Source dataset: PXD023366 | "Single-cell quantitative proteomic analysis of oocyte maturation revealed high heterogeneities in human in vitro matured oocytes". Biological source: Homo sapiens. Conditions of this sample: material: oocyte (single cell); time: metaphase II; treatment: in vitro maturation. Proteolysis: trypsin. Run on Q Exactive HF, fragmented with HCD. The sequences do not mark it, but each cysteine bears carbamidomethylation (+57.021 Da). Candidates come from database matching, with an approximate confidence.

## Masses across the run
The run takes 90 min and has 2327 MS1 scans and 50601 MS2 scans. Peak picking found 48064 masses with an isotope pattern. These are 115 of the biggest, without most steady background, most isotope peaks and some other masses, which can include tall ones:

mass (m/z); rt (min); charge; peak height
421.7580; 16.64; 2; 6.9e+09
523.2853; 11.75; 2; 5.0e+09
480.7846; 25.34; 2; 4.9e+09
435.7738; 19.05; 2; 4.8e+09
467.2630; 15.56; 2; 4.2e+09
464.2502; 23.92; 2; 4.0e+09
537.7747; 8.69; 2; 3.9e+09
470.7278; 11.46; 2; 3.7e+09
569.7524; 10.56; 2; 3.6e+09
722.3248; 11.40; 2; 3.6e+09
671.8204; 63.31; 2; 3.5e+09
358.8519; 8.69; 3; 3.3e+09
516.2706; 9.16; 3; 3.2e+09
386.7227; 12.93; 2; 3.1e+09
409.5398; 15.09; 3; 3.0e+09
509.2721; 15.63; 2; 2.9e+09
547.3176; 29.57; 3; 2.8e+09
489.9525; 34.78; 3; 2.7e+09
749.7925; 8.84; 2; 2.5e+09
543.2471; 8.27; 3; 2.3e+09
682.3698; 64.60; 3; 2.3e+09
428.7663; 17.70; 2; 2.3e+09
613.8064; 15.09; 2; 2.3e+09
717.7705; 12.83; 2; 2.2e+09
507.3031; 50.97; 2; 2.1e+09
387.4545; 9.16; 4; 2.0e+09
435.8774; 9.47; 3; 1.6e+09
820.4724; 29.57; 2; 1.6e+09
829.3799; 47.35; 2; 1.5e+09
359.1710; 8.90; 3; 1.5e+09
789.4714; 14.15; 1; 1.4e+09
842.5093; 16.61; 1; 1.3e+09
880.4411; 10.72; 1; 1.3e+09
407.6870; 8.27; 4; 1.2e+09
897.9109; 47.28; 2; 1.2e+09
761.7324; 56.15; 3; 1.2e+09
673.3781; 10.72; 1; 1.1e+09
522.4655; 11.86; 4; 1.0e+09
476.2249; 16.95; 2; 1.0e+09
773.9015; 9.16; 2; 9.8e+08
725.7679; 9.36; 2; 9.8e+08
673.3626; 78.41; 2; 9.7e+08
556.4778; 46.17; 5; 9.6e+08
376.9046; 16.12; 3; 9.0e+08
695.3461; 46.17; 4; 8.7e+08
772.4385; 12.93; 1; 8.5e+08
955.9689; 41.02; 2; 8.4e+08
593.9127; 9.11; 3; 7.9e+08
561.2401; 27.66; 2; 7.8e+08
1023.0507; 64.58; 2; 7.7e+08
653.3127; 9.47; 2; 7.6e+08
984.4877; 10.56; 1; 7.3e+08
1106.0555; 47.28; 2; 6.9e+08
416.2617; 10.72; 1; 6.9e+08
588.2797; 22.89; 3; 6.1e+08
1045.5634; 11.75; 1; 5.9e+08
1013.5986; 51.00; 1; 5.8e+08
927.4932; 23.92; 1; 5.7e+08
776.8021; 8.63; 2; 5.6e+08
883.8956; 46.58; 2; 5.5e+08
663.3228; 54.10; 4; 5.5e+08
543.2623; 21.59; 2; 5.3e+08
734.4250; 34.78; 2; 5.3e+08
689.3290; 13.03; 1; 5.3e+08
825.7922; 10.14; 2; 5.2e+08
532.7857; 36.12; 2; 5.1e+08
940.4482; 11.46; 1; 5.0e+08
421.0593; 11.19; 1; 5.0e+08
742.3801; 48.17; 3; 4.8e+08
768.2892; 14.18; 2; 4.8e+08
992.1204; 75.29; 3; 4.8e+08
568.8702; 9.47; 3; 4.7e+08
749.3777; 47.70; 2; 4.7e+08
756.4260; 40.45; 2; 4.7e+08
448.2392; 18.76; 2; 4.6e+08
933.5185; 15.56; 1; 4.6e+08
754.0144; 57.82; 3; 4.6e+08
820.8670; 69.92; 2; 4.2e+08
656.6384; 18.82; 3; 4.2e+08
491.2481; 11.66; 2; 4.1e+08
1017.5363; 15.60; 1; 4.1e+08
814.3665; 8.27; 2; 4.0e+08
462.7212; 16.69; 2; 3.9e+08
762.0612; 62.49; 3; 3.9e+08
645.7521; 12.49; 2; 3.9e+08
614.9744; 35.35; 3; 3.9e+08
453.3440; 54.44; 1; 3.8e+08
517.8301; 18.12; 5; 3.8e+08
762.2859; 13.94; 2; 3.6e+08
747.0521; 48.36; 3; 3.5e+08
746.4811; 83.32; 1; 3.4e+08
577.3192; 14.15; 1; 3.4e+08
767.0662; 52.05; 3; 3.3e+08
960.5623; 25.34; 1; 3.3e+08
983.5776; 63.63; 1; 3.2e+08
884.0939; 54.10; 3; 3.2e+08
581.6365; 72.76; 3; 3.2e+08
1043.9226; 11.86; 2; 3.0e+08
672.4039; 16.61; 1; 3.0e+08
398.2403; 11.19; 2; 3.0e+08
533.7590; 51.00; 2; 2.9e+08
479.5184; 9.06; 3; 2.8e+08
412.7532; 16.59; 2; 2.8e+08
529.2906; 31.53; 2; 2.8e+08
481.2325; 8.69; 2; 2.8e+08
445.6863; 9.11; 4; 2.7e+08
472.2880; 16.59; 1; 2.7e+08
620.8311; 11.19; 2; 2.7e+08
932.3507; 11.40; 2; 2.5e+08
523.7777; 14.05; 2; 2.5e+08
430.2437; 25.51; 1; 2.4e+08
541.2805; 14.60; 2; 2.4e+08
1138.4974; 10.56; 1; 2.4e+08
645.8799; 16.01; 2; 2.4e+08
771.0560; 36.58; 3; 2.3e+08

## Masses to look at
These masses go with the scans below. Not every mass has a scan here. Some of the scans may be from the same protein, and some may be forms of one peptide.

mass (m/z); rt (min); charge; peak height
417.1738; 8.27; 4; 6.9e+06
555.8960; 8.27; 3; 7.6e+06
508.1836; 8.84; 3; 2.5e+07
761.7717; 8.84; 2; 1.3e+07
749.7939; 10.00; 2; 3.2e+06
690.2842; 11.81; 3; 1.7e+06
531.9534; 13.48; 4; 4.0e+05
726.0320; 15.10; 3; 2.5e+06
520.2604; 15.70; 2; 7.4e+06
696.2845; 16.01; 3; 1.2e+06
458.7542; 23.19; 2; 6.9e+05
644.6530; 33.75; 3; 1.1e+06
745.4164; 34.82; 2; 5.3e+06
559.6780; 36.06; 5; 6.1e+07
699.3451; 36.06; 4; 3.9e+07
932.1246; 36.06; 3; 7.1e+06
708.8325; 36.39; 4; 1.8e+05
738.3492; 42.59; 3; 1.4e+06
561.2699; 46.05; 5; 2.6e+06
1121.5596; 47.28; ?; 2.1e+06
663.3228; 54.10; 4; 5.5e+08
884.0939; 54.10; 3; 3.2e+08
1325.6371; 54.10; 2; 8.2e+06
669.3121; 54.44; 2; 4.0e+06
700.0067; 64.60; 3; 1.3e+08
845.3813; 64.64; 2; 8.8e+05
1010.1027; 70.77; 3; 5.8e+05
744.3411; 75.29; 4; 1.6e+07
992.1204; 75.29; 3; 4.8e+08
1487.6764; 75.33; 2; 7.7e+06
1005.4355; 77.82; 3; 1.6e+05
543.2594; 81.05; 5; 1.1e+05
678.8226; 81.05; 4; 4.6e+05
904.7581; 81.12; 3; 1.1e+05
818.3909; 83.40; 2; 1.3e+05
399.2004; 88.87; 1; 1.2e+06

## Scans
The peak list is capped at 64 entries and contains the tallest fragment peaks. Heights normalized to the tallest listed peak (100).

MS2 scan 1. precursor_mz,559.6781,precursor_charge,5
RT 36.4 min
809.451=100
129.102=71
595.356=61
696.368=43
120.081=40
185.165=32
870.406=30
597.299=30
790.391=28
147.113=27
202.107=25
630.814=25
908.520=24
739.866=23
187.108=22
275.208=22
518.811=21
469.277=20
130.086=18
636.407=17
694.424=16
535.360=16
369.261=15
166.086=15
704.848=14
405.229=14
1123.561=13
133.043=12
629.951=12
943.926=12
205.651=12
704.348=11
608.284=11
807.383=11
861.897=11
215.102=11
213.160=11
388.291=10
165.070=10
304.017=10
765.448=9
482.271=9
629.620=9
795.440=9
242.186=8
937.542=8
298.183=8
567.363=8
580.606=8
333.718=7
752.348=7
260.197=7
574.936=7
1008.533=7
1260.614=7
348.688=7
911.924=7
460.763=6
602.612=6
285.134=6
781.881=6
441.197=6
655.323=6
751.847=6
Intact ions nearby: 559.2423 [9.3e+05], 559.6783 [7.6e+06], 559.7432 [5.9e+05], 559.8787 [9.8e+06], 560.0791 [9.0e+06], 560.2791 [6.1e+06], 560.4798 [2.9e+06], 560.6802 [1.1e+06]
Proposed sequence: LVRPEVDVM[+15.9949]CTAFHDNEETFLKK
P(correct): 0.99
Other candidates: none
Protein: Albumin (ALB, P02768)
Assignments:
mz,ion
120.081,immonium F
129.102,y1-H2O
130.086,y1-NH3
133.043,immonium C(cam)
147.113,y1
185.165,a2
187.108,int. VD-CO
213.160,b2
215.102,int. VD
242.186,int. LK
275.208,y2
285.134,int. FH
298.183,b5 2+
369.261,b3
388.291,y3
405.229,b7 2+
441.197,int. PEVD
482.271,int. VRPE
535.360,y4
567.363,a5
580.606,y14 3+
595.356,b5
629.620,y15 3+
629.951,y15 3+ isotope
630.814,y10 2+
636.407,y5
694.424,b6
704.348,y11 2+
704.848,y11 2+ isotope
739.866,y12 2+
765.448,y6
781.881,y13-NH3 2+
790.391,y13 2+
809.451,b7
861.897,y14-NH3 2+
870.406,y14 2+
908.520,b8
911.924,y15-CH4SO 2+
943.926,y15 2+
1008.533,y8
1123.561,y9
1260.614,y10

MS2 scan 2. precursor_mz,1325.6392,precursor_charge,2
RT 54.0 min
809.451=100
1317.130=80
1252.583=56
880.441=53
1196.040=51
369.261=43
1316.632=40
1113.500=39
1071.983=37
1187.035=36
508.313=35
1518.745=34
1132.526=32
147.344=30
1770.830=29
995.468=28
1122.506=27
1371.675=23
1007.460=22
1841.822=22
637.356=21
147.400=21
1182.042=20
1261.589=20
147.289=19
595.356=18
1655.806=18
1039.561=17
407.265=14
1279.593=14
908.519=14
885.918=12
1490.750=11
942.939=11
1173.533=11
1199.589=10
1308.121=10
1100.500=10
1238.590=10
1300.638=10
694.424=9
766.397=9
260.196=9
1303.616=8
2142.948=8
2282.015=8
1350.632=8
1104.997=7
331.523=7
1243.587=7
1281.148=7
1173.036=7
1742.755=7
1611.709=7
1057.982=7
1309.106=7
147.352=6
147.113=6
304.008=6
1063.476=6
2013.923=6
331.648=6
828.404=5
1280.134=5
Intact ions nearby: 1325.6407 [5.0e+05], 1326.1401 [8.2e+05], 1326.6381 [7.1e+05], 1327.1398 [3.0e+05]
Against scan 1, this peptide measures about 144.09 Da lighter. Recurring here: scan 1's b3, b5, b6, b7, b8 and y1.
Proposed sequence: LVRPEVDVMCTAFHDNEETFLK
P(correct): 0.99
Other candidates: none
Protein: Albumin (ALB, P02768)
Assignments:
mz,ion
147.113,y1
260.196,y2
369.261,b3
407.265,y3
508.313,y4
595.356,b5
637.356,y5
694.424,b6
766.397,y6
809.451,b7
828.404,b14 2+
880.441,y7
885.918,b15 2+
908.519,b8
942.939,b16 2+
995.468,y8
1007.460,b17 2+
1039.561,b9
1063.476,b18-NH3 2+
1071.983,b18 2+
1113.500,b19-H2O 2+
1122.506,b19 2+
1132.526,y9
1187.035,b20-H2O 2+
1196.040,b20 2+
1199.589,b10
1243.587,b21-H2O 2+
1252.583,b21 2+
1261.589,y10-H2O
1279.593,y10
1300.638,b11
1316.632,parent-H2O 2+
1317.130,parent-NH3 2+
1350.632,y11
1371.675,b12
1490.750,a13
1518.745,b13
1611.709,y13
1655.806,b14
1742.755,y14
1770.830,b15
1841.822,y15
2013.923,b17
2142.948,b18
2282.015,y19

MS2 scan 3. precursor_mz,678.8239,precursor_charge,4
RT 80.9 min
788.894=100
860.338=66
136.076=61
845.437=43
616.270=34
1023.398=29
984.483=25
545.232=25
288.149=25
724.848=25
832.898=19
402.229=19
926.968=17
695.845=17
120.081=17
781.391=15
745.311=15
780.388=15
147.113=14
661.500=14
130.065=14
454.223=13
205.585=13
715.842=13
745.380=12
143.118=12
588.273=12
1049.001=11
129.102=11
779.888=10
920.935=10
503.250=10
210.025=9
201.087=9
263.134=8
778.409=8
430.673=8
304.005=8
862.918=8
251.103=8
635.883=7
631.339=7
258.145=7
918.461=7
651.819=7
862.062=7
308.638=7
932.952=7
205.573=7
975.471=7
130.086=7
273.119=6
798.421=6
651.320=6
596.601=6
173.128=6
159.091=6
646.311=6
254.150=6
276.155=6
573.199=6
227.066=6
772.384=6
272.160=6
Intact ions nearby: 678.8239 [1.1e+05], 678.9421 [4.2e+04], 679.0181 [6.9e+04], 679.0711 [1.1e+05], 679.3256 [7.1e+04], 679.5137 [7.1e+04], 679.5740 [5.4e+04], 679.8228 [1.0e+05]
Proposed sequence: RMPCAEDYLSVVLNQLCVLHEK + a potassium ion in place of a proton (+37.956 Da) (site open)
P(correct): 0.90
Other candidates: none
Protein: Albumin (ALB, P02768)
Assignments:
mz,ion
129.102,y1-H2O
130.086,y1-NH3
136.076,immonium Y
147.113,y1
201.087,int. AE
273.119,b4 2+
288.149,b2
308.638,b5 2+
430.673,b7 2+
545.232,b4
573.199,int. PCAED
588.273,a5
616.270,b5
646.311,y10 2+
695.845,y11 2+
745.311,b6
745.380,y12 2+
779.888,y13-H2O 2+
780.388,y13-NH3 2+
788.894,y13 2+
845.437,y14 2+
860.338,b7
918.461,y15-NH3 2+
926.968,y15 2+
975.471,y16-H2O 2+
984.483,y16 2+
1023.398,b8
1049.001,y17 2+

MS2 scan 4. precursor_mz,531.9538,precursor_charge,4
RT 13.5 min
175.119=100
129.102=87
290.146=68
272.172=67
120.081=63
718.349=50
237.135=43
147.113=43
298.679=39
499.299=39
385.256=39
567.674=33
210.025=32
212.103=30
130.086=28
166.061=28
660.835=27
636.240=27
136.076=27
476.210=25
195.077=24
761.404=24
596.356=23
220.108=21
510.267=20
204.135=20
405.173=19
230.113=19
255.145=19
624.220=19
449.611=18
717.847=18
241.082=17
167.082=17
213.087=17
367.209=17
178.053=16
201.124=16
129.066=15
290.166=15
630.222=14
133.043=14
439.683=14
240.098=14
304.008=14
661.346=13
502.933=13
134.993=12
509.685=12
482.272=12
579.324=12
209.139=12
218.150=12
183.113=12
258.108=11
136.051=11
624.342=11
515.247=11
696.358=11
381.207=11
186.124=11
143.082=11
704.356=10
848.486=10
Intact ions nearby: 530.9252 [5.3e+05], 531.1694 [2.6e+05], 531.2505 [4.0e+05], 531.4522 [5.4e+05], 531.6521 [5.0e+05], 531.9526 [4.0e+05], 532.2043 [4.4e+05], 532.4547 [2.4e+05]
Proposed sequence: VHTECCHGDLLECADDR plus a calcium ion in place of two protons (+37.947 Da), site not determined
P(correct): 0.90
Other candidates: none
Protein: Albumin (ALB, P02768)
Assignments:
mz,ion
133.043,immonium C(cam)
175.119,y1
209.139,a2
237.135,b2
290.146,y2
405.173,y3
439.683,y7 2+
476.210,y4
567.674,b9 2+
624.220,b10 2+
630.222,y15 3+
636.240,y5

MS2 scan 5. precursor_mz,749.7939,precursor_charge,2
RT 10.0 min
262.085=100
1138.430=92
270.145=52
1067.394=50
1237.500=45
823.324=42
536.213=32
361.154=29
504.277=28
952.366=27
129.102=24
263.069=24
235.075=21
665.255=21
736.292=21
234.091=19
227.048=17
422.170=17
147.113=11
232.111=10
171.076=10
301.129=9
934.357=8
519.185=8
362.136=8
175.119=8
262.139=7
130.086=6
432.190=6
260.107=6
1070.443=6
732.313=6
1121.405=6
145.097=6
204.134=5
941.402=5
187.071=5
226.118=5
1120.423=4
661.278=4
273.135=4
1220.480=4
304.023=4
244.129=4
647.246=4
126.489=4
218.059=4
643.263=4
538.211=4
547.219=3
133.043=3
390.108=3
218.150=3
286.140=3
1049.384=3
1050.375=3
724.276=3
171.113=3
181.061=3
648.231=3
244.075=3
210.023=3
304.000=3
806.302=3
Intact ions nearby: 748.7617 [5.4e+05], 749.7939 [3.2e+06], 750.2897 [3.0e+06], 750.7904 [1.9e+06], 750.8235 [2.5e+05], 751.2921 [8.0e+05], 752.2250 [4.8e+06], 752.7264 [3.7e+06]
Proposed sequence: TCVADESAENCDK
P(correct): 0.99
Other candidates: none
Protein: Albumin (ALB, P02768)
Assignments:
mz,ion
129.102,y1-H2O
130.086,y1-NH3
133.043,immonium C(cam)
147.113,y1
171.113,int. VA
187.071,int. AD
232.111,int. CV-CO
234.091,a2
244.075,b2-H2O
244.129,y2-H2O
260.107,int. CV
262.085,b2
262.139,y2
286.140,int. VAD
361.154,b3
390.108,int. NCD
422.170,y3
432.190,b4
519.185,y4-NH3
536.213,y4
547.219,b5
647.246,y5-H2O
648.231,y5-NH3
665.255,y5
736.292,y6
806.302,y7-NH3
823.324,y7
934.357,y8-H2O
952.366,y8
1049.384,y9-H2O
1050.375,y9-NH3
1067.394,y9
1120.423,y10-H2O
1121.405,y10-NH3
1138.430,y10
1220.480,y11-NH3
1237.500,y11

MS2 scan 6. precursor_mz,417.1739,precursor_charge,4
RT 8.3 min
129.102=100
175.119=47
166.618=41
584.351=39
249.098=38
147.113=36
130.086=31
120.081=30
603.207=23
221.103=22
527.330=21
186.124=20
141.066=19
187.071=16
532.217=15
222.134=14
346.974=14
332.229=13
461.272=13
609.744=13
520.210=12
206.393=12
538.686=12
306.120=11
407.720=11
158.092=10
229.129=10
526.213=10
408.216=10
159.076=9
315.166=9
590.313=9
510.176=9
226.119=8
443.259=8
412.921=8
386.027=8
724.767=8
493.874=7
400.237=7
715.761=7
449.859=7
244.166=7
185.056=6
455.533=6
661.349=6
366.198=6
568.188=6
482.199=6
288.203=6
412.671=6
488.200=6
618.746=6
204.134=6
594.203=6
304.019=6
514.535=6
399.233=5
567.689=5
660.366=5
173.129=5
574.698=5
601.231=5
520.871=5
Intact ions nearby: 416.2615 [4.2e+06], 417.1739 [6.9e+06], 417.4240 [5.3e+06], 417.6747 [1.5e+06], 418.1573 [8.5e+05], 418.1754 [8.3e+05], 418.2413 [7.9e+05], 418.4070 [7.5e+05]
Proposed sequence: ADDKETCFAEEGKK, carrying a calcium ion in place of two protons (+37.947 Da) at an undetermined site
P(correct): 0.90
Other candidates: none
Protein: Albumin (ALB, P02768)
Assignments:
mz,ion
120.081,immonium F
129.102,y1-H2O
130.086,y1-NH3
147.113,y1
159.076,a2
166.618,y3 2+
187.071,b2
222.134,y4-H2O 2+
315.166,int. EGK
332.229,y3
412.671,parent-H2O 4+
412.921,parent-NH3 4+
443.259,y4-H2O
455.533,y11 3+
461.272,y4
493.874,y12 3+
532.217,y13 3+
538.686,b9 2+
590.313,y5
594.203,b10-H2O 2+
603.207,b10 2+
609.744,y10-H2O 2+
618.746,y10 2+
661.349,y6

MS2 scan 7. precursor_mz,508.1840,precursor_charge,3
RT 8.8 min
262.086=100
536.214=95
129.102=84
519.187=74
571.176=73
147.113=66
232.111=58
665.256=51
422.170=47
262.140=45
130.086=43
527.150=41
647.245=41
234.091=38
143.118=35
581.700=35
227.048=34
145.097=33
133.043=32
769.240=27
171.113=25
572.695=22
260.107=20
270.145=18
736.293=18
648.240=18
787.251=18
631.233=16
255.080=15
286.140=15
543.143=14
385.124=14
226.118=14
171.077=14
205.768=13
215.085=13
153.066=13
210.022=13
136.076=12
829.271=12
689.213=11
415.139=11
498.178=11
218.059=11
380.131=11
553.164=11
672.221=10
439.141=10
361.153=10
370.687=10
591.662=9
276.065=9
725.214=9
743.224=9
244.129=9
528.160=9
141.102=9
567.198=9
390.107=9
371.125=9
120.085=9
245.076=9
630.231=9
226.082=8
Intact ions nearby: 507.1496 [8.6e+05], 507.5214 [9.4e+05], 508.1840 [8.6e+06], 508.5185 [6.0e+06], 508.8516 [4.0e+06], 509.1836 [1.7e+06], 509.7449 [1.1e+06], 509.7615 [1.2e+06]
Relative to scan 5, this peptide measures about 23.96 Da heavier. Shared peaks include scan 5's b2, b3, y1, y2, y3, y4, y5 and y6.
Proposed sequence: TCVADESAENCDK + an aluminium ion in place of three protons (+23.958 Da) (site open)
P(correct): 0.90
Other candidates: none
Protein: Albumin (ALB, P02768)
Assignments:
mz,ion
129.102,y1-H2O
130.086,y1-NH3
133.043,immonium C(cam)
143.118,int. VA-CO
147.113,y1
171.113,int. VA
232.111,int. CV-CO
234.091,a2
244.129,y2-H2O
260.107,int. CV
262.086,b2
262.140,y2
276.065,int. CD
286.140,int. VAD
361.153,b3
390.107,int. NCD
422.170,y3
439.141,int. VADE[+23.9581]
519.187,y4-NH3
536.214,y4
572.695,y10-H2O 2+
581.700,y10 2+
631.233,y11 2+
647.245,y5-H2O
665.256,y5
736.293,y6
769.240,b7-H2O
787.251,b7

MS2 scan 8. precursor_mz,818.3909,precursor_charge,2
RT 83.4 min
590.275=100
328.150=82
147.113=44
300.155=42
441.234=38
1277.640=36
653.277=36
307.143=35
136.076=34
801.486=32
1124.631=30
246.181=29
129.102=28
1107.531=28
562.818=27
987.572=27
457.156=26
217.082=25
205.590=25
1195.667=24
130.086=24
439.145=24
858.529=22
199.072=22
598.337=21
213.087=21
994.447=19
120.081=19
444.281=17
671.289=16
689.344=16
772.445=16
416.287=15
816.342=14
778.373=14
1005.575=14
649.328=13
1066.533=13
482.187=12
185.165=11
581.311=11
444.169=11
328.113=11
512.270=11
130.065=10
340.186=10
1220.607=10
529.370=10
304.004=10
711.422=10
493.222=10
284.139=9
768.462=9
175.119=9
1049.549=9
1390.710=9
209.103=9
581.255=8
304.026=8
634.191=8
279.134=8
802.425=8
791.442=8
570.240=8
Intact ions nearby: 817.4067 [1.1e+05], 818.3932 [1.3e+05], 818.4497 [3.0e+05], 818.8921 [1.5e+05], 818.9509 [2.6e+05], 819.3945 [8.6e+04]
Proposed sequence: [-17.0265]-QESEITYLVPWCK
P(correct): 0.99
Other candidates: none
Protein: Protein NipSnap homolog 3A (NIPSNAP3A, Q9UFN0)
Assignments:
mz,ion
129.102,y1-H2O
130.086,y1-NH3
136.076,immonium Y
147.113,y1
213.087,a2
307.143,y2
328.113,b3
439.145,b4-H2O
444.169,int. PWC
457.156,b4
493.222,y3
570.240,b5
581.311,y9-H2O 2+
590.275,y4
653.277,b6-H2O
671.289,b6
689.344,y5
802.425,y6
816.342,b7-H2O
1066.533,y8

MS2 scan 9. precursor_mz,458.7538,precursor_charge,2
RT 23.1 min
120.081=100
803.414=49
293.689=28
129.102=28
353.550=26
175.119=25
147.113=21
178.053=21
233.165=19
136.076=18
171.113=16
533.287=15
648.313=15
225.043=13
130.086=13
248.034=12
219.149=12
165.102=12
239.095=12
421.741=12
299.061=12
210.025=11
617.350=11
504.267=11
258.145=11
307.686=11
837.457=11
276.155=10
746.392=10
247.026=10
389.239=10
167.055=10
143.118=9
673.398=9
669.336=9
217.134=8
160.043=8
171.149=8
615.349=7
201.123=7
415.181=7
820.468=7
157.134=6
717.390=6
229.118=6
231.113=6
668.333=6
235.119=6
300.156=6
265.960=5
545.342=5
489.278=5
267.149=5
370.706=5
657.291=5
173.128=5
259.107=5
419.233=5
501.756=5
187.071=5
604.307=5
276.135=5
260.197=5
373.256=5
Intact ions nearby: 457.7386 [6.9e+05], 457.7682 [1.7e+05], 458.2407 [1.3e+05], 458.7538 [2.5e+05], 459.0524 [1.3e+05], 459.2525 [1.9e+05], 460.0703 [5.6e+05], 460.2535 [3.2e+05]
Proposed sequence: LGEIDLEK
P(correct): 0.99
Other candidates: none
Protein: U6 snRNA-associated Sm-like protein LSm1 (LSM1, O15116)
Assignments:
mz,ion
129.102,y1-H2O
130.086,y1-NH3
143.118,a2
147.113,y1
171.113,b2
258.145,y2-H2O
276.155,y2
300.156,b3
389.239,y3
415.181,int. GEID
504.267,y4
617.350,y5
746.392,y6
803.414,y7

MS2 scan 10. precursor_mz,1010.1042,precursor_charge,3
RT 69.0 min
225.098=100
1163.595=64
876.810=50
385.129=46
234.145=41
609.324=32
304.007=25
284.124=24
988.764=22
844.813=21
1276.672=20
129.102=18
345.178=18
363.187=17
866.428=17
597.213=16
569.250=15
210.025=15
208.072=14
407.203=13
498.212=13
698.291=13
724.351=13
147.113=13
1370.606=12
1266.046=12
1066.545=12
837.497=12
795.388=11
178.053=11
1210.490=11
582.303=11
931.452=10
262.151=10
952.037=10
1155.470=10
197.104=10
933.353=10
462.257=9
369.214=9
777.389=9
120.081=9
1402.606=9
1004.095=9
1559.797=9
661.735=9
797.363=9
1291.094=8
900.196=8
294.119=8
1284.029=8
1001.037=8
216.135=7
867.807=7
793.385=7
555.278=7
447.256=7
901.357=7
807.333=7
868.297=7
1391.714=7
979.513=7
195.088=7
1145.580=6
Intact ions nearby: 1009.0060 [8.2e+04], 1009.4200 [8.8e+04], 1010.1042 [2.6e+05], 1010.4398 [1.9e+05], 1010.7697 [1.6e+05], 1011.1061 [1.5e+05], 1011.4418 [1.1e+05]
Proposed sequence: SHCIAEVENDEM[+15.9949]PADLPSLAADFVESK with a potassium ion in place of a proton (+37.956 Da); the site is not settled
P(correct): 0.90
Other candidates: none
Protein: Albumin (ALB, P02768)
Assignments:
mz,ion
120.081,immonium F
129.102,y1-H2O
147.113,y1
197.104,a2
216.135,y2-H2O
225.098,b2
234.145,y2
284.124,int. PAD
345.178,y3-H2O
363.187,y3
369.214,int. PSLA
385.129,b3
462.257,y4
498.212,b4
555.278,int. PSLAAD
569.250,b5
582.303,y11 2+
597.213,b10 2+
609.324,y5
661.735,b11 2+
698.291,b6
724.351,y6
795.388,y7
797.363,b7
866.428,y8
867.807,b15-H2O 2+
868.297,b15-NH3 2+
876.810,b15 2+
933.353,b16 2+
979.513,y9
988.764,parent-CH4SO 3+
1004.095,parent-H2O 3+
1066.545,y10
1145.580,y11-H2O
1163.595,y11
1210.490,b22 2+
1266.046,y23 2+
1276.672,y12
1284.029,b23 2+
1370.606,y25-CH4SO 2+
1391.714,y13
1402.606,y25 2+
1559.797,y15

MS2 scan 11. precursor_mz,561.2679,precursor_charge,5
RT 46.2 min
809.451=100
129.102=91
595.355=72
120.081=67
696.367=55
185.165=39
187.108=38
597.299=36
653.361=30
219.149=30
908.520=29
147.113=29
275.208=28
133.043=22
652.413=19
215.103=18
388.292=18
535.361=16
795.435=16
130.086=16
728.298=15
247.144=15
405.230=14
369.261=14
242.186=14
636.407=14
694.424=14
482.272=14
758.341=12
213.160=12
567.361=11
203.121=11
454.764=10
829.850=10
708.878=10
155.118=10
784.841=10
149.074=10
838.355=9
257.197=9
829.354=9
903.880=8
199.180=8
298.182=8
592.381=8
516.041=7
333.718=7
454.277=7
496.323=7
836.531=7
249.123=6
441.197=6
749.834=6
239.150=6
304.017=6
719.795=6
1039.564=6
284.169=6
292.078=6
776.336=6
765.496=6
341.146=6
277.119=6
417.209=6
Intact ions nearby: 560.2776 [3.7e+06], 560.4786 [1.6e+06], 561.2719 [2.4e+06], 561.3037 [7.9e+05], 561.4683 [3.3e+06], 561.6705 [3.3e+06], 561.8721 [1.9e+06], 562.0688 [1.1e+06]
Against scan 1, the neutral mass is about 7.95 Da heavier. Shared peaks include scan 1's b7, b7 2+, b8, y1, y2, y3, y4 and y5.
Proposed sequence: LVRPEVDVMCTAFHDNEETFLKK with an aluminium ion in place of three protons (+23.958 Da) (unlocalised)
P(correct): 0.90
Other candidates: none
Protein: Albumin (ALB, P02768)
Assignments:
mz,ion
120.081,immonium F
129.102,y1-H2O
130.086,y1-NH3
133.043,immonium C(cam)
147.113,y1
185.165,a2
187.108,int. VD-CO
213.160,b2
215.103,int. VD
242.186,int. LK
249.123,int. TF
257.197,y2-H2O
275.208,y2
292.078,int. MC
298.182,b5 2+
369.261,b3
388.292,y3
405.230,b7 2+
441.197,int. PEVD
454.764,b8 2+
482.272,int. VRPE
535.361,y4
567.361,a5
595.355,b5
636.407,y5
694.424,b6
809.451,b7
908.520,b8
1039.564,b9

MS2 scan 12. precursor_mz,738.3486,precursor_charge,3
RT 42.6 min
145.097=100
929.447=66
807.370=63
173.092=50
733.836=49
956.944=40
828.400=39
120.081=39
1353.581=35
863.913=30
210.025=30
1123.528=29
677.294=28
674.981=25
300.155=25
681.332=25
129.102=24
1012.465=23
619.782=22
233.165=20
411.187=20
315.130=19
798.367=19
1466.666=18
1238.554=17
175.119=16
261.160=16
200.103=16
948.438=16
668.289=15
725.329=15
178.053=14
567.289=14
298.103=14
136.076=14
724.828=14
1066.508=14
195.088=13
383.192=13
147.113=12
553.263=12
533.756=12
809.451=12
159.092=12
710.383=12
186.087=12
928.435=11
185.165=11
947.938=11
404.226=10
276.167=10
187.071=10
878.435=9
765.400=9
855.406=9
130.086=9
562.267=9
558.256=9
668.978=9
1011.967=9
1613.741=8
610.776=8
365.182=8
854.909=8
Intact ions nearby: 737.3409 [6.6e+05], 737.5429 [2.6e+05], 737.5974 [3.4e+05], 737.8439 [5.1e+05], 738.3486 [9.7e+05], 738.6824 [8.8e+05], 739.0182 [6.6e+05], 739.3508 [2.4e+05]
Proposed sequence: TAQGELFLDDGHTFNYQTR
P(correct): 0.99
Other candidates: none
Protein: Neutral alpha-glucosidase AB (GANAB, Q14697)
Assignments:
mz,ion
120.081,immonium F
136.076,immonium Y
145.097,a2
173.092,b2
175.119,y1
186.087,int. QG
187.071,int. GE
195.088,int. GH
200.103,int. AQ
233.165,int. LF-CO
261.160,int. LF
276.167,y2
300.155,int. GEL
315.130,int. QGE
404.226,y3
533.756,y8 2+
553.263,y9-H2O 2+
562.267,y9 2+
567.289,y4
610.776,y10-H2O 2+
619.782,y10 2+
668.289,y11-H2O 2+
677.294,y11 2+
681.332,y5
724.828,y12-H2O 2+
725.329,y12-NH3 2+
733.836,y12 2+
798.367,y13-H2O 2+
807.370,y13 2+
828.400,y6
854.909,y14-H2O 2+
855.406,y14-NH3 2+
863.913,y14 2+
928.435,y15 2+
929.447,y7
947.938,y16-H2O 2+
948.438,y16-NH3 2+
956.944,y16 2+
1011.967,y17-H2O 2+
1012.465,y17-NH3 2+
1066.508,y8
1123.528,y9
1238.554,y10
1353.581,y11
1466.666,y12
1613.741,y13

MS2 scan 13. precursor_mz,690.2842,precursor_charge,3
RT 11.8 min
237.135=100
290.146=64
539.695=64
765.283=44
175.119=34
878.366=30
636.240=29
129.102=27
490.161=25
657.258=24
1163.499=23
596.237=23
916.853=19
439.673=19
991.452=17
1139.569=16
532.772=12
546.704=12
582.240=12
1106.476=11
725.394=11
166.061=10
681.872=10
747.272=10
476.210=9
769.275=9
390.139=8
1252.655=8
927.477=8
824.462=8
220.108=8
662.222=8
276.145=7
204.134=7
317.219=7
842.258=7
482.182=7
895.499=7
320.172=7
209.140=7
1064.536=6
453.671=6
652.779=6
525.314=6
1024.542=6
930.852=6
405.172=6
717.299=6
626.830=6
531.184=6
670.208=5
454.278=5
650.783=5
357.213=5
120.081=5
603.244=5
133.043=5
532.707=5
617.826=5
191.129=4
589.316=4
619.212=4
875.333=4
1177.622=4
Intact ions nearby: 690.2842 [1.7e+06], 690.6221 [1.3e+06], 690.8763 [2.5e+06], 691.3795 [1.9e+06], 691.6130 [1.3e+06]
Compared with scan 4, this peptide measures about 55.96 Da lighter. The peaks in common include scan 4's b2, y1, y2, y3, y4 and y5. Moved by the same mass, divided by the ion's charge: scan 4's b9 2+ to 539.695, b10 2+ to 596.237.
Proposed sequence: VHT[-18.0106]ECCHGDLLECADDR
P(correct): 0.85
Other candidates: VHTE[-18.0106]CCHGDLLECADDR (prob. 0.05)
Protein: Albumin (ALB, P02768)
Assignments (top candidate):
mz,ion
133.043,immonium C(cam)
175.119,y1
209.140,a2
237.135,b2
290.146,y2
320.172,b3
405.172,y3
453.671,b7 2+
476.210,y4
482.182,b8 2+
539.695,b9 2+
596.237,b10 2+
619.212,y5-NH3
636.240,y5
650.783,y11 2+
652.779,b11 2+
657.258,y16 3+
717.299,b12 2+
747.272,y6-H2O
765.283,y6
769.275,b6
875.333,y14 2+
878.366,y7
916.853,y15 2+
991.452,y8
1106.476,y9
1163.499,y10

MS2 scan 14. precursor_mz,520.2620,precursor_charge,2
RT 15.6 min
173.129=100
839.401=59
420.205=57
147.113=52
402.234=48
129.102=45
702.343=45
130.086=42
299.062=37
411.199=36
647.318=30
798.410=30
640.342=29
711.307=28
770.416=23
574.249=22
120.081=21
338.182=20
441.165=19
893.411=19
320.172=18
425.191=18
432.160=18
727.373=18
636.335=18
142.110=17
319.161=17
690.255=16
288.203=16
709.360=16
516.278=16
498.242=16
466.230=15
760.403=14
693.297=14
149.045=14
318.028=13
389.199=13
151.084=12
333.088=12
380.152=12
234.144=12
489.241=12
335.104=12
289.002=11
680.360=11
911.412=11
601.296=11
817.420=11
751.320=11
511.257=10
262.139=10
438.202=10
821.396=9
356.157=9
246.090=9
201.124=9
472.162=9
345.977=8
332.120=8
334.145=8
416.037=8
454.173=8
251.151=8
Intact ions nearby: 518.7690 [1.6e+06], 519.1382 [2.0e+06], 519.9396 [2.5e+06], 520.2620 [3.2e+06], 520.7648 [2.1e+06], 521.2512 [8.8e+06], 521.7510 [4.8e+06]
Proposed sequence: no peptide assigned

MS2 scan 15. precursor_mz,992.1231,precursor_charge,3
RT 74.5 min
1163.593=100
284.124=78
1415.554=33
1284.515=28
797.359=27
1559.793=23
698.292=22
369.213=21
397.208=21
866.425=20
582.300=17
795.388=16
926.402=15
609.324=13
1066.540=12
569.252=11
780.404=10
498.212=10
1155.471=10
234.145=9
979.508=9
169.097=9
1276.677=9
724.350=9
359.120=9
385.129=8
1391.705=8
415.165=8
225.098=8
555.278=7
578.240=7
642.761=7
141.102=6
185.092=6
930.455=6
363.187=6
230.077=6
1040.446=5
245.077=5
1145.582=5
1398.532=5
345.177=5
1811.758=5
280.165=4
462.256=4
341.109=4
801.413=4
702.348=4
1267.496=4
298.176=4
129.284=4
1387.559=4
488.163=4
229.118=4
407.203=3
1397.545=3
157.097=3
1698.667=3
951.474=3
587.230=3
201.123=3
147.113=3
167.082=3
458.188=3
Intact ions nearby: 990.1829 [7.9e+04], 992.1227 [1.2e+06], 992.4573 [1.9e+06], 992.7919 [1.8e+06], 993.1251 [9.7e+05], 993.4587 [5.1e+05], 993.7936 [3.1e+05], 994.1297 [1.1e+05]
Compared with scan 10, the neutral mass is about 53.94 Da lighter. The peaks in common include scan 10's y8, y9, y10, y11, y11 2+, y12, y13 and y15.
Proposed sequence: SHCIAEVENDEMPADLPSLAADFVESK
P(correct): 0.99
Other candidates: none
Protein: Albumin (ALB, P02768)
Assignments:
mz,ion
141.102,int. PA-CO
147.113,y1
157.097,int. PS-CO
167.082,int. PS-H2O
169.097,int. PA
185.092,int. PS
201.123,int. SL
225.098,b2
229.118,int. EV
230.077,int. ND
234.145,y2
245.077,int. DE
280.165,int. LPS-H2O
284.124,int. PAD
298.176,int. LPS
341.109,int. END-H2O
345.177,y3-H2O
359.120,int. END
363.187,y3
369.213,int. PSLA
385.129,b3
397.208,int. PADL
415.165,int. MPAD
458.188,int. VEND
462.256,y4
488.163,int. ENDE
498.212,b4
555.278,int. PSLAAD
569.252,b5
578.240,b10 2+
582.300,y11 2+
609.324,y5
642.761,b11 2+
698.292,b6
724.350,y6
780.404,y15 2+
795.388,y7
797.359,b7
866.425,y8
926.402,b8
979.508,y9
1040.446,b9
1066.540,y10
1145.582,y11-H2O
1155.471,b10
1163.593,y11
1267.496,b11-NH3
1276.677,y12
1284.515,b11
1387.559,a12
1391.705,y13
1397.545,b12-H2O
1398.532,b12-NH3
1415.554,b12
1559.793,y15
1698.667,b15
1811.758,b16

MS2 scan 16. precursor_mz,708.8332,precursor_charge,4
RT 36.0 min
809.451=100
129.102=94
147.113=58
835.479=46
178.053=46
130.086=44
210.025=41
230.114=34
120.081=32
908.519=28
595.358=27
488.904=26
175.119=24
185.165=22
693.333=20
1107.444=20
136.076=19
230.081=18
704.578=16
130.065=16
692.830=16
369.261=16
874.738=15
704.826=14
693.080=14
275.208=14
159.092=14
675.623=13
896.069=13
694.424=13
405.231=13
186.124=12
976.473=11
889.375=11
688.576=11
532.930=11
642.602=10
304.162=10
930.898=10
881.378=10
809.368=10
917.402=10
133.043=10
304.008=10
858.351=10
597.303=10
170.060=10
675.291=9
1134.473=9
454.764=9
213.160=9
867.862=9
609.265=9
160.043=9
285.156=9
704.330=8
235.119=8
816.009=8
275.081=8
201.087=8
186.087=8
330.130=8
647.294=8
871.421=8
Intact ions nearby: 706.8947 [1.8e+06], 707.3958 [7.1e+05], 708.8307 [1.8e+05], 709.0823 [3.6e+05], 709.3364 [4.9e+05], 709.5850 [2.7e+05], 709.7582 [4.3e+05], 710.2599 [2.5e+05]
Proposed sequence: LVRPEVDVM[+15.9949]CTAFHDNEETFLKK plus a calcium ion in place of two protons (+37.947 Da), site not determined
P(correct): 0.40
Other candidates: none of these (prob. 0.60)
Protein: Albumin (ALB, P02768), if the peptide is right
Assignments:
mz,ion
120.081,immonium F
129.102,y1-H2O
130.086,y1-NH3
133.043,immonium C(cam)
147.113,y1
185.165,a2
213.160,b2
275.208,y2
369.261,b3
405.231,b7 2+
454.764,b8 2+
595.358,b5
675.291,y16 3+
675.623,y16 3+ isotope
692.830,parent-CH4SO 4+
693.080,parent-CH4SO 4+ isotope
693.333,parent-CH4SO 4+ 2nd isotope
694.424,b6
704.330,parent-H2O 4+
704.578,parent-NH3 4+
704.826,parent-NH3 4+ isotope
809.368,y13 2+
809.451,b7
889.375,y14 2+
896.069,b22 3+
908.519,b8

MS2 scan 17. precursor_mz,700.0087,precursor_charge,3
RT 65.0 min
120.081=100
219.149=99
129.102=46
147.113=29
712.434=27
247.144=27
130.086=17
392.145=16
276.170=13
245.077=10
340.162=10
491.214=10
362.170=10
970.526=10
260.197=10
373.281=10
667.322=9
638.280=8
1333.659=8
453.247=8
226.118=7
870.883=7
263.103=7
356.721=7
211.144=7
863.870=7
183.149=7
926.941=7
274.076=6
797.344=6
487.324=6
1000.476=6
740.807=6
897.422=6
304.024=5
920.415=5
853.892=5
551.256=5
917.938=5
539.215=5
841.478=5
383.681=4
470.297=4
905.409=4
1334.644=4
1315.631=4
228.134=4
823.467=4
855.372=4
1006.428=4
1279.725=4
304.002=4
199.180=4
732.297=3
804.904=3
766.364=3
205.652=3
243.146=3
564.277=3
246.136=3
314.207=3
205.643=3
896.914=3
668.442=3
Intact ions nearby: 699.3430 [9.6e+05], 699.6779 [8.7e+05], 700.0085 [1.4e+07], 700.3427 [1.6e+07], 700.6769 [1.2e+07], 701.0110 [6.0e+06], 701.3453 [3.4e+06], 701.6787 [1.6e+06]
Proposed sequence: not identified

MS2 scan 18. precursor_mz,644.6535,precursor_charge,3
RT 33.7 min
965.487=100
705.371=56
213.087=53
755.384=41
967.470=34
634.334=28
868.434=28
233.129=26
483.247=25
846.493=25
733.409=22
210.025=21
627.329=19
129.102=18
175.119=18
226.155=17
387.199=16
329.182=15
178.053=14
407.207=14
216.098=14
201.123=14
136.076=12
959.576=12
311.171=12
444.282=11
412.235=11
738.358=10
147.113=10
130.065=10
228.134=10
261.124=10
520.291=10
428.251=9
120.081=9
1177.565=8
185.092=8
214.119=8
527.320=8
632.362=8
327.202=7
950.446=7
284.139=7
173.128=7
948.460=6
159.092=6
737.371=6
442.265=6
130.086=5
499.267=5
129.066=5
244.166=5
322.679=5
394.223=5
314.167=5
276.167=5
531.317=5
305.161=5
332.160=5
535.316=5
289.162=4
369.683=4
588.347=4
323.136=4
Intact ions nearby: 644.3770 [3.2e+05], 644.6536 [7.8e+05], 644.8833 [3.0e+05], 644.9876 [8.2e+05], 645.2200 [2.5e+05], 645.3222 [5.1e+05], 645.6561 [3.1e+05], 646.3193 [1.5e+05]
Proposed sequence: KPWSQQPDPYANLMTR
P(correct): 0.99
Other candidates: none
Protein: Protein PAT1 homolog 2 (PATL2, C9JE40)
Assignments:
mz,ion
136.076,immonium Y
159.092,immonium W
175.119,y1
185.092,int. PD-CO
213.087,int. PD
216.098,int. SQ
226.155,b2
228.134,int. NL
233.129,int. PY-CO
261.124,int. PY
276.167,y2
284.139,int. PW
305.161,b5-H2O 2+
314.167,b5 2+
332.160,int. PYA
369.683,b6-NH3 2+
394.223,b3-H2O
407.207,y3
412.235,b3
483.247,y8 2+
499.267,b4
520.291,y4
627.329,b5
634.334,y5
705.371,y6
737.371,b6-H2O
738.358,b6-NH3
755.384,b6
868.434,y7
948.460,y8-NH3
965.487,y8
967.470,b8
1177.565,y10

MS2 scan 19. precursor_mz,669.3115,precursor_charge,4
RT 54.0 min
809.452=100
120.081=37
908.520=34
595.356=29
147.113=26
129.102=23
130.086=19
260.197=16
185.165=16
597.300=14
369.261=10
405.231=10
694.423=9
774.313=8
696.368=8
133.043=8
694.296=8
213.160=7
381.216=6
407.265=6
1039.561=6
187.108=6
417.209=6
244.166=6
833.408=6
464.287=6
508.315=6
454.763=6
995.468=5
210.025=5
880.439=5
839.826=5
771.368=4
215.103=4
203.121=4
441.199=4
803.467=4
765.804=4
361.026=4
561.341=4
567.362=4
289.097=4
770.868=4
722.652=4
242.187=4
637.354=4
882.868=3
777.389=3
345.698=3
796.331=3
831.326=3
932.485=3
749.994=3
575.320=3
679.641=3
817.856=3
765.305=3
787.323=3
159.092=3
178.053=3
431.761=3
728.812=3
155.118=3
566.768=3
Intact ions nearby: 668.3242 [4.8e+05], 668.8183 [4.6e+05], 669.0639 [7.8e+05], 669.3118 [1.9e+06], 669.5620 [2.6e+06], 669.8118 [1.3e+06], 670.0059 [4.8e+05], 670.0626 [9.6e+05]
Proposed sequence: unknown

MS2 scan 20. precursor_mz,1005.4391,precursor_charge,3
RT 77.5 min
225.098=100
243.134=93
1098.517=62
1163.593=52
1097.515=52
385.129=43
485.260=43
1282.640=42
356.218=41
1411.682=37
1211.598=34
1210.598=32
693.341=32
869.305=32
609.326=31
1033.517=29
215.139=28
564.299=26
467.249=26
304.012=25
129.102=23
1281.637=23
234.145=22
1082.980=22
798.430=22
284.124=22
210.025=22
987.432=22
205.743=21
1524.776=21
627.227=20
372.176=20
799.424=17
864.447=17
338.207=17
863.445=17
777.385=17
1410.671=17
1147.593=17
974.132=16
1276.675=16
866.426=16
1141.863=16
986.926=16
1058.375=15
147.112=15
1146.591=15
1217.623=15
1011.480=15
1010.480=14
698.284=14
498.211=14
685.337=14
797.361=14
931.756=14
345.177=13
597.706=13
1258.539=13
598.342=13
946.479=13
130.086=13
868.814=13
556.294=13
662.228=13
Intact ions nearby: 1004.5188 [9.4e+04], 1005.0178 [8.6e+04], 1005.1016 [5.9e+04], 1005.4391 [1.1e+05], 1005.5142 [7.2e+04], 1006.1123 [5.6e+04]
Proposed sequence: SHCIAEVENDEM[+15.9949]PADLPSLAADFVESK with an aluminium ion in place of three protons (+23.958 Da) (unlocalised)
P(correct): 0.40
Other candidates: none of these (prob. 0.60)
Protein: Albumin (ALB, P02768), if the peptide is right
Assignments:
mz,ion
129.102,y1-H2O
130.086,y1-NH3
147.112,y1
225.098,b2
234.145,y2
284.124,int. PAD
345.177,y3-H2O
385.129,b3
498.211,b4
609.326,y5
797.361,b7
866.426,y8
1163.593,y11
1276.675,y12

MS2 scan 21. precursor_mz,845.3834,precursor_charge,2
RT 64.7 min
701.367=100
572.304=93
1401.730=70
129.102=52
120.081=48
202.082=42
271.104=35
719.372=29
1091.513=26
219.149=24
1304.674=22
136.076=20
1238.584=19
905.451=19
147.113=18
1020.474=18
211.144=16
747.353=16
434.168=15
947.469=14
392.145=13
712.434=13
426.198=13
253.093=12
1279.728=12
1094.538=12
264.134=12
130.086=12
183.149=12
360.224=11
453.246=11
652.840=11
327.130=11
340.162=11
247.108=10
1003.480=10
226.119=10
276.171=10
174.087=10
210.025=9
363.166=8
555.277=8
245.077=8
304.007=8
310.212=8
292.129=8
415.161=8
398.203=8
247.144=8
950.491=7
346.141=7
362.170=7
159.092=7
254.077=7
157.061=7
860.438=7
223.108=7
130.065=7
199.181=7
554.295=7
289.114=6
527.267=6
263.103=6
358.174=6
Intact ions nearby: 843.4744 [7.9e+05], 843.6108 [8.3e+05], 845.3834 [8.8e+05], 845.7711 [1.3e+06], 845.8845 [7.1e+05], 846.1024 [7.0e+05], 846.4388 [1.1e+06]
Proposed sequence: NSSYFADWFPDNVK
P(correct): 0.99
Other candidates: none
Protein: Tubulin beta 8B (TUBB8B, A6NNZ2)
Assignments:
mz,ion
120.081,immonium F
129.102,y1-H2O
130.086,y1-NH3
136.076,immonium Y
147.113,y1
159.092,immonium W
174.087,a2
202.082,b2
271.104,b3-H2O
289.114,b3
327.130,int. PDN
360.224,y3
426.198,int. PDNV
434.168,b4-H2O
554.295,y5-H2O
555.277,y5-NH3
572.304,y5
701.367,y6-H2O
719.372,y6
905.451,y7
1020.474,y8
1091.513,y9
1238.584,y10

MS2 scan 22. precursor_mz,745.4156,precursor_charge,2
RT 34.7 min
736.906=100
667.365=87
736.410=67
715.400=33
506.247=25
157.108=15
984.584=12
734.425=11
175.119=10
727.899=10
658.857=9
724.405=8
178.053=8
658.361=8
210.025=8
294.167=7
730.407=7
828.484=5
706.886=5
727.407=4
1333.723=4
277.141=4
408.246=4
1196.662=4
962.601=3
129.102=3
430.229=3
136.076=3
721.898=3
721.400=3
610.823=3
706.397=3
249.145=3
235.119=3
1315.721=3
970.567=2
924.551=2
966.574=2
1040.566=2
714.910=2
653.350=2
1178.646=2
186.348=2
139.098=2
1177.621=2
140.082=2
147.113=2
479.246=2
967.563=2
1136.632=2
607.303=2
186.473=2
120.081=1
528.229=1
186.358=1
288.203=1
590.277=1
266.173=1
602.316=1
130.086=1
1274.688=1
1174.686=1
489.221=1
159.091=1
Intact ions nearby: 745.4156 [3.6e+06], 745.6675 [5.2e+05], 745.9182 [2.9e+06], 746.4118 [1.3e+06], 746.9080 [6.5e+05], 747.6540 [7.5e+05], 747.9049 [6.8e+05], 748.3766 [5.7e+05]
Proposed sequence: RHPDYSVVLLLR with a sodium ion in place of a proton (+21.982 Da) (unlocalised)
P(correct): 0.35
Other candidates: none of these (prob. 0.65)
Protein: Albumin (ALB, P02768), if the peptide is right
Assignments:
mz,ion
136.076,immonium Y
157.108,y1-H2O
175.119,y1
235.119,int. HP
266.173,a2
277.141,b2-NH3
288.203,y2
294.167,b2
528.229,b4
658.361,b11 2+
658.857,y11-NH3 2+
667.365,y11 2+
736.410,parent-H2O 2+
736.906,parent-NH3 2+
962.601,y8
1178.646,y10-H2O
1196.662,y10
1315.721,b11
1333.723,y11

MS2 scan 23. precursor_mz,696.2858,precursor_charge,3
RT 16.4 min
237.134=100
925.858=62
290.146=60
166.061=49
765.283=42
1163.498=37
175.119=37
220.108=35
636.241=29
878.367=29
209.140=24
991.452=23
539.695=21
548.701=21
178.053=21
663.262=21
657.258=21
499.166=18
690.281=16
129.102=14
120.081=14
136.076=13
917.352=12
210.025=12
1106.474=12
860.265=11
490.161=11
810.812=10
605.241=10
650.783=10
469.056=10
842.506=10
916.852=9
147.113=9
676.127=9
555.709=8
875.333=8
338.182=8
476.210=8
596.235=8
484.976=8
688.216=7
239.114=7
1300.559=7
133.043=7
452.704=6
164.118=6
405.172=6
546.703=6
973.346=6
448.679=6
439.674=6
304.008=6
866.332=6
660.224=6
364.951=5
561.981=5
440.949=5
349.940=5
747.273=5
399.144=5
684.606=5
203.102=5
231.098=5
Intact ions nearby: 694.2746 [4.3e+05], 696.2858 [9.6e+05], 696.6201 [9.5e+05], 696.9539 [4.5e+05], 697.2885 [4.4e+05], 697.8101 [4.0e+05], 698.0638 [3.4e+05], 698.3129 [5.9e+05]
Relative to scan 13, the neutral mass is about 18.00 Da heavier. The peaks in common include that scan's y5, y6, y7, y8, y9, y10, y11 2+ and y14 2+. Shifted by that mass, divided by the ion's charge: that scan's b3 to 338.182, b9 2+ to 548.701, b10 2+ to 605.241, y15 2+ to 925.858, y16 3+ to 663.262.
Proposed sequence: VHTECCHGDLLECADDR
P(correct): 0.99
Other candidates: none
Protein: Albumin (ALB, P02768)
Assignments:
mz,ion
133.043,immonium C(cam)
175.119,y1
203.102,int. TE-CO
209.140,a2
231.098,int. TE
237.134,b2
239.114,int. HT
290.146,y2
338.182,b3
405.172,y3
476.210,y4
539.695,b9-H2O 2+
548.701,b9 2+
596.235,b10-H2O 2+
605.241,b10 2+
636.241,y5
650.783,y11 2+
663.262,y16 3+
690.281,parent-H2O 3+
747.273,y6-H2O
765.283,y6
810.812,y13 2+
866.332,y14-H2O 2+
875.333,y14 2+
878.367,y7
916.852,y15-H2O 2+
917.352,y15-NH3 2+
925.858,y15 2+
991.452,y8
1106.474,y9
1163.498,y10
1300.559,y11

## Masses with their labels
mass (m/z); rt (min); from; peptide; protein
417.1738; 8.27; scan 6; ADDKETCFAEEGKK, carrying a calcium ion in place of two protons (+37.947 Da) at an undetermined site; ALB
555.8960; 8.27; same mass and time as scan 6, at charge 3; ADDKETCFAEEGKK and a calcium ion in place of two protons (+37.947 Da), position not fixed by the fragments; ALB
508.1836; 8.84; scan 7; TCVADESAENCDK and an aluminium ion in place of three protons (+23.958 Da), position not fixed by the fragments; ALB
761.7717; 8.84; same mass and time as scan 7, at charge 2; TCVADESAENCDK, carrying an aluminium ion in place of three protons (+23.958 Da) at an undetermined site; ALB
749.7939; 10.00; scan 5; TCVADESAENCDK; ALB
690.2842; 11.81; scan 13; VHT[-18.0106]ECCHGDLLECADDR (site uncertain); ALB
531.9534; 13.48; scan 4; VHTECCHGDLLECADDR, carrying a calcium ion in place of two protons (+37.947 Da) at an undetermined site; ALB
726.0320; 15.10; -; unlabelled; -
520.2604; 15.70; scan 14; unlabelled; -
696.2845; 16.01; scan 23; VHTECCHGDLLECADDR; ALB
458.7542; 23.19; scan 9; LGEIDLEK; LSM1
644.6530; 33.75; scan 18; KPWSQQPDPYANLMTR; PATL2
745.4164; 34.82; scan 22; RHPDYSVVLLLR with a sodium ion in place of a proton (+21.982 Da) (unlocalised) (only a guess); ALB, if the peptide is right
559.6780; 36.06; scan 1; LVRPEVDVM[+15.9949]CTAFHDNEETFLKK; ALB
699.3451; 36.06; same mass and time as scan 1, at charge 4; LVRPEVDVM[+15.9949]CTAFHDNEETFLKK; ALB
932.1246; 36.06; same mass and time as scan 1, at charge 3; LVRPEVDVM[+15.9949]CTAFHDNEETFLKK; ALB
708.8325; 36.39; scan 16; LVRPEVDVM[+15.9949]CTAFHDNEETFLKK with a calcium ion in place of two protons (+37.947 Da); the site is not settled (only a guess); ALB, if the peptide is right
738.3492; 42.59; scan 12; TAQGELFLDDGHTFNYQTR; GANAB
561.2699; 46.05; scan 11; LVRPEVDVMCTAFHDNEETFLKK with an aluminium ion in place of three protons (+23.958 Da); the site is not settled; ALB
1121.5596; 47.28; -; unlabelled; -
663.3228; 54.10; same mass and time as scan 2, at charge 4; LVRPEVDVMCTAFHDNEETFLK; ALB
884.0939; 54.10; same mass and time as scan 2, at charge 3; LVRPEVDVMCTAFHDNEETFLK; ALB
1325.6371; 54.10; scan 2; LVRPEVDVMCTAFHDNEETFLK; ALB
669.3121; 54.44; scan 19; unlabelled; -
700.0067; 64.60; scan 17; unlabelled; -
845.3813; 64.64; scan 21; NSSYFADWFPDNVK; TUBB8B
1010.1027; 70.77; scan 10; SHCIAEVENDEM[+15.9949]PADLPSLAADFVESK, carrying a potassium ion in place of a proton (+37.956 Da) at an undetermined site; ALB
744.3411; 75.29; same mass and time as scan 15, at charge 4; SHCIAEVENDEMPADLPSLAADFVESK; ALB
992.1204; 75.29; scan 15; SHCIAEVENDEMPADLPSLAADFVESK; ALB
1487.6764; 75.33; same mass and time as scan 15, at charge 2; SHCIAEVENDEMPADLPSLAADFVESK; ALB
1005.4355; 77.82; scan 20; SHCIAEVENDEM[+15.9949]PADLPSLAADFVESK and an aluminium ion in place of three protons (+23.958 Da), position not fixed by the fragments (only a guess); ALB, if the peptide is right
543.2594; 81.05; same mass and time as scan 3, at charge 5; RMPCAEDYLSVVLNQLCVLHEK + a potassium ion in place of a proton (+37.956 Da) (site open); ALB
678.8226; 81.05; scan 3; RMPCAEDYLSVVLNQLCVLHEK, carrying a potassium ion in place of a proton (+37.956 Da) at an undetermined site; ALB
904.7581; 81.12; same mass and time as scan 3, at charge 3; RMPCAEDYLSVVLNQLCVLHEK plus a potassium ion in place of a proton (+37.956 Da), site not determined; ALB
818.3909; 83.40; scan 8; [-17.0265]-QESEITYLVPWCK; NIPSNAP3A
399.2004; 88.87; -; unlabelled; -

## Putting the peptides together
- Scans 1, 2, 3, 4, 5, 6, 7, 10, 11, 13, 15 and 23: 7 peptides of Albumin (ALB, P02768). These scans cover residues 76-88, 139-161, 265-281, 311-337, 469-490 and 585-598 of its 609 residues. Scans 16, 20 and 22 may belong here too.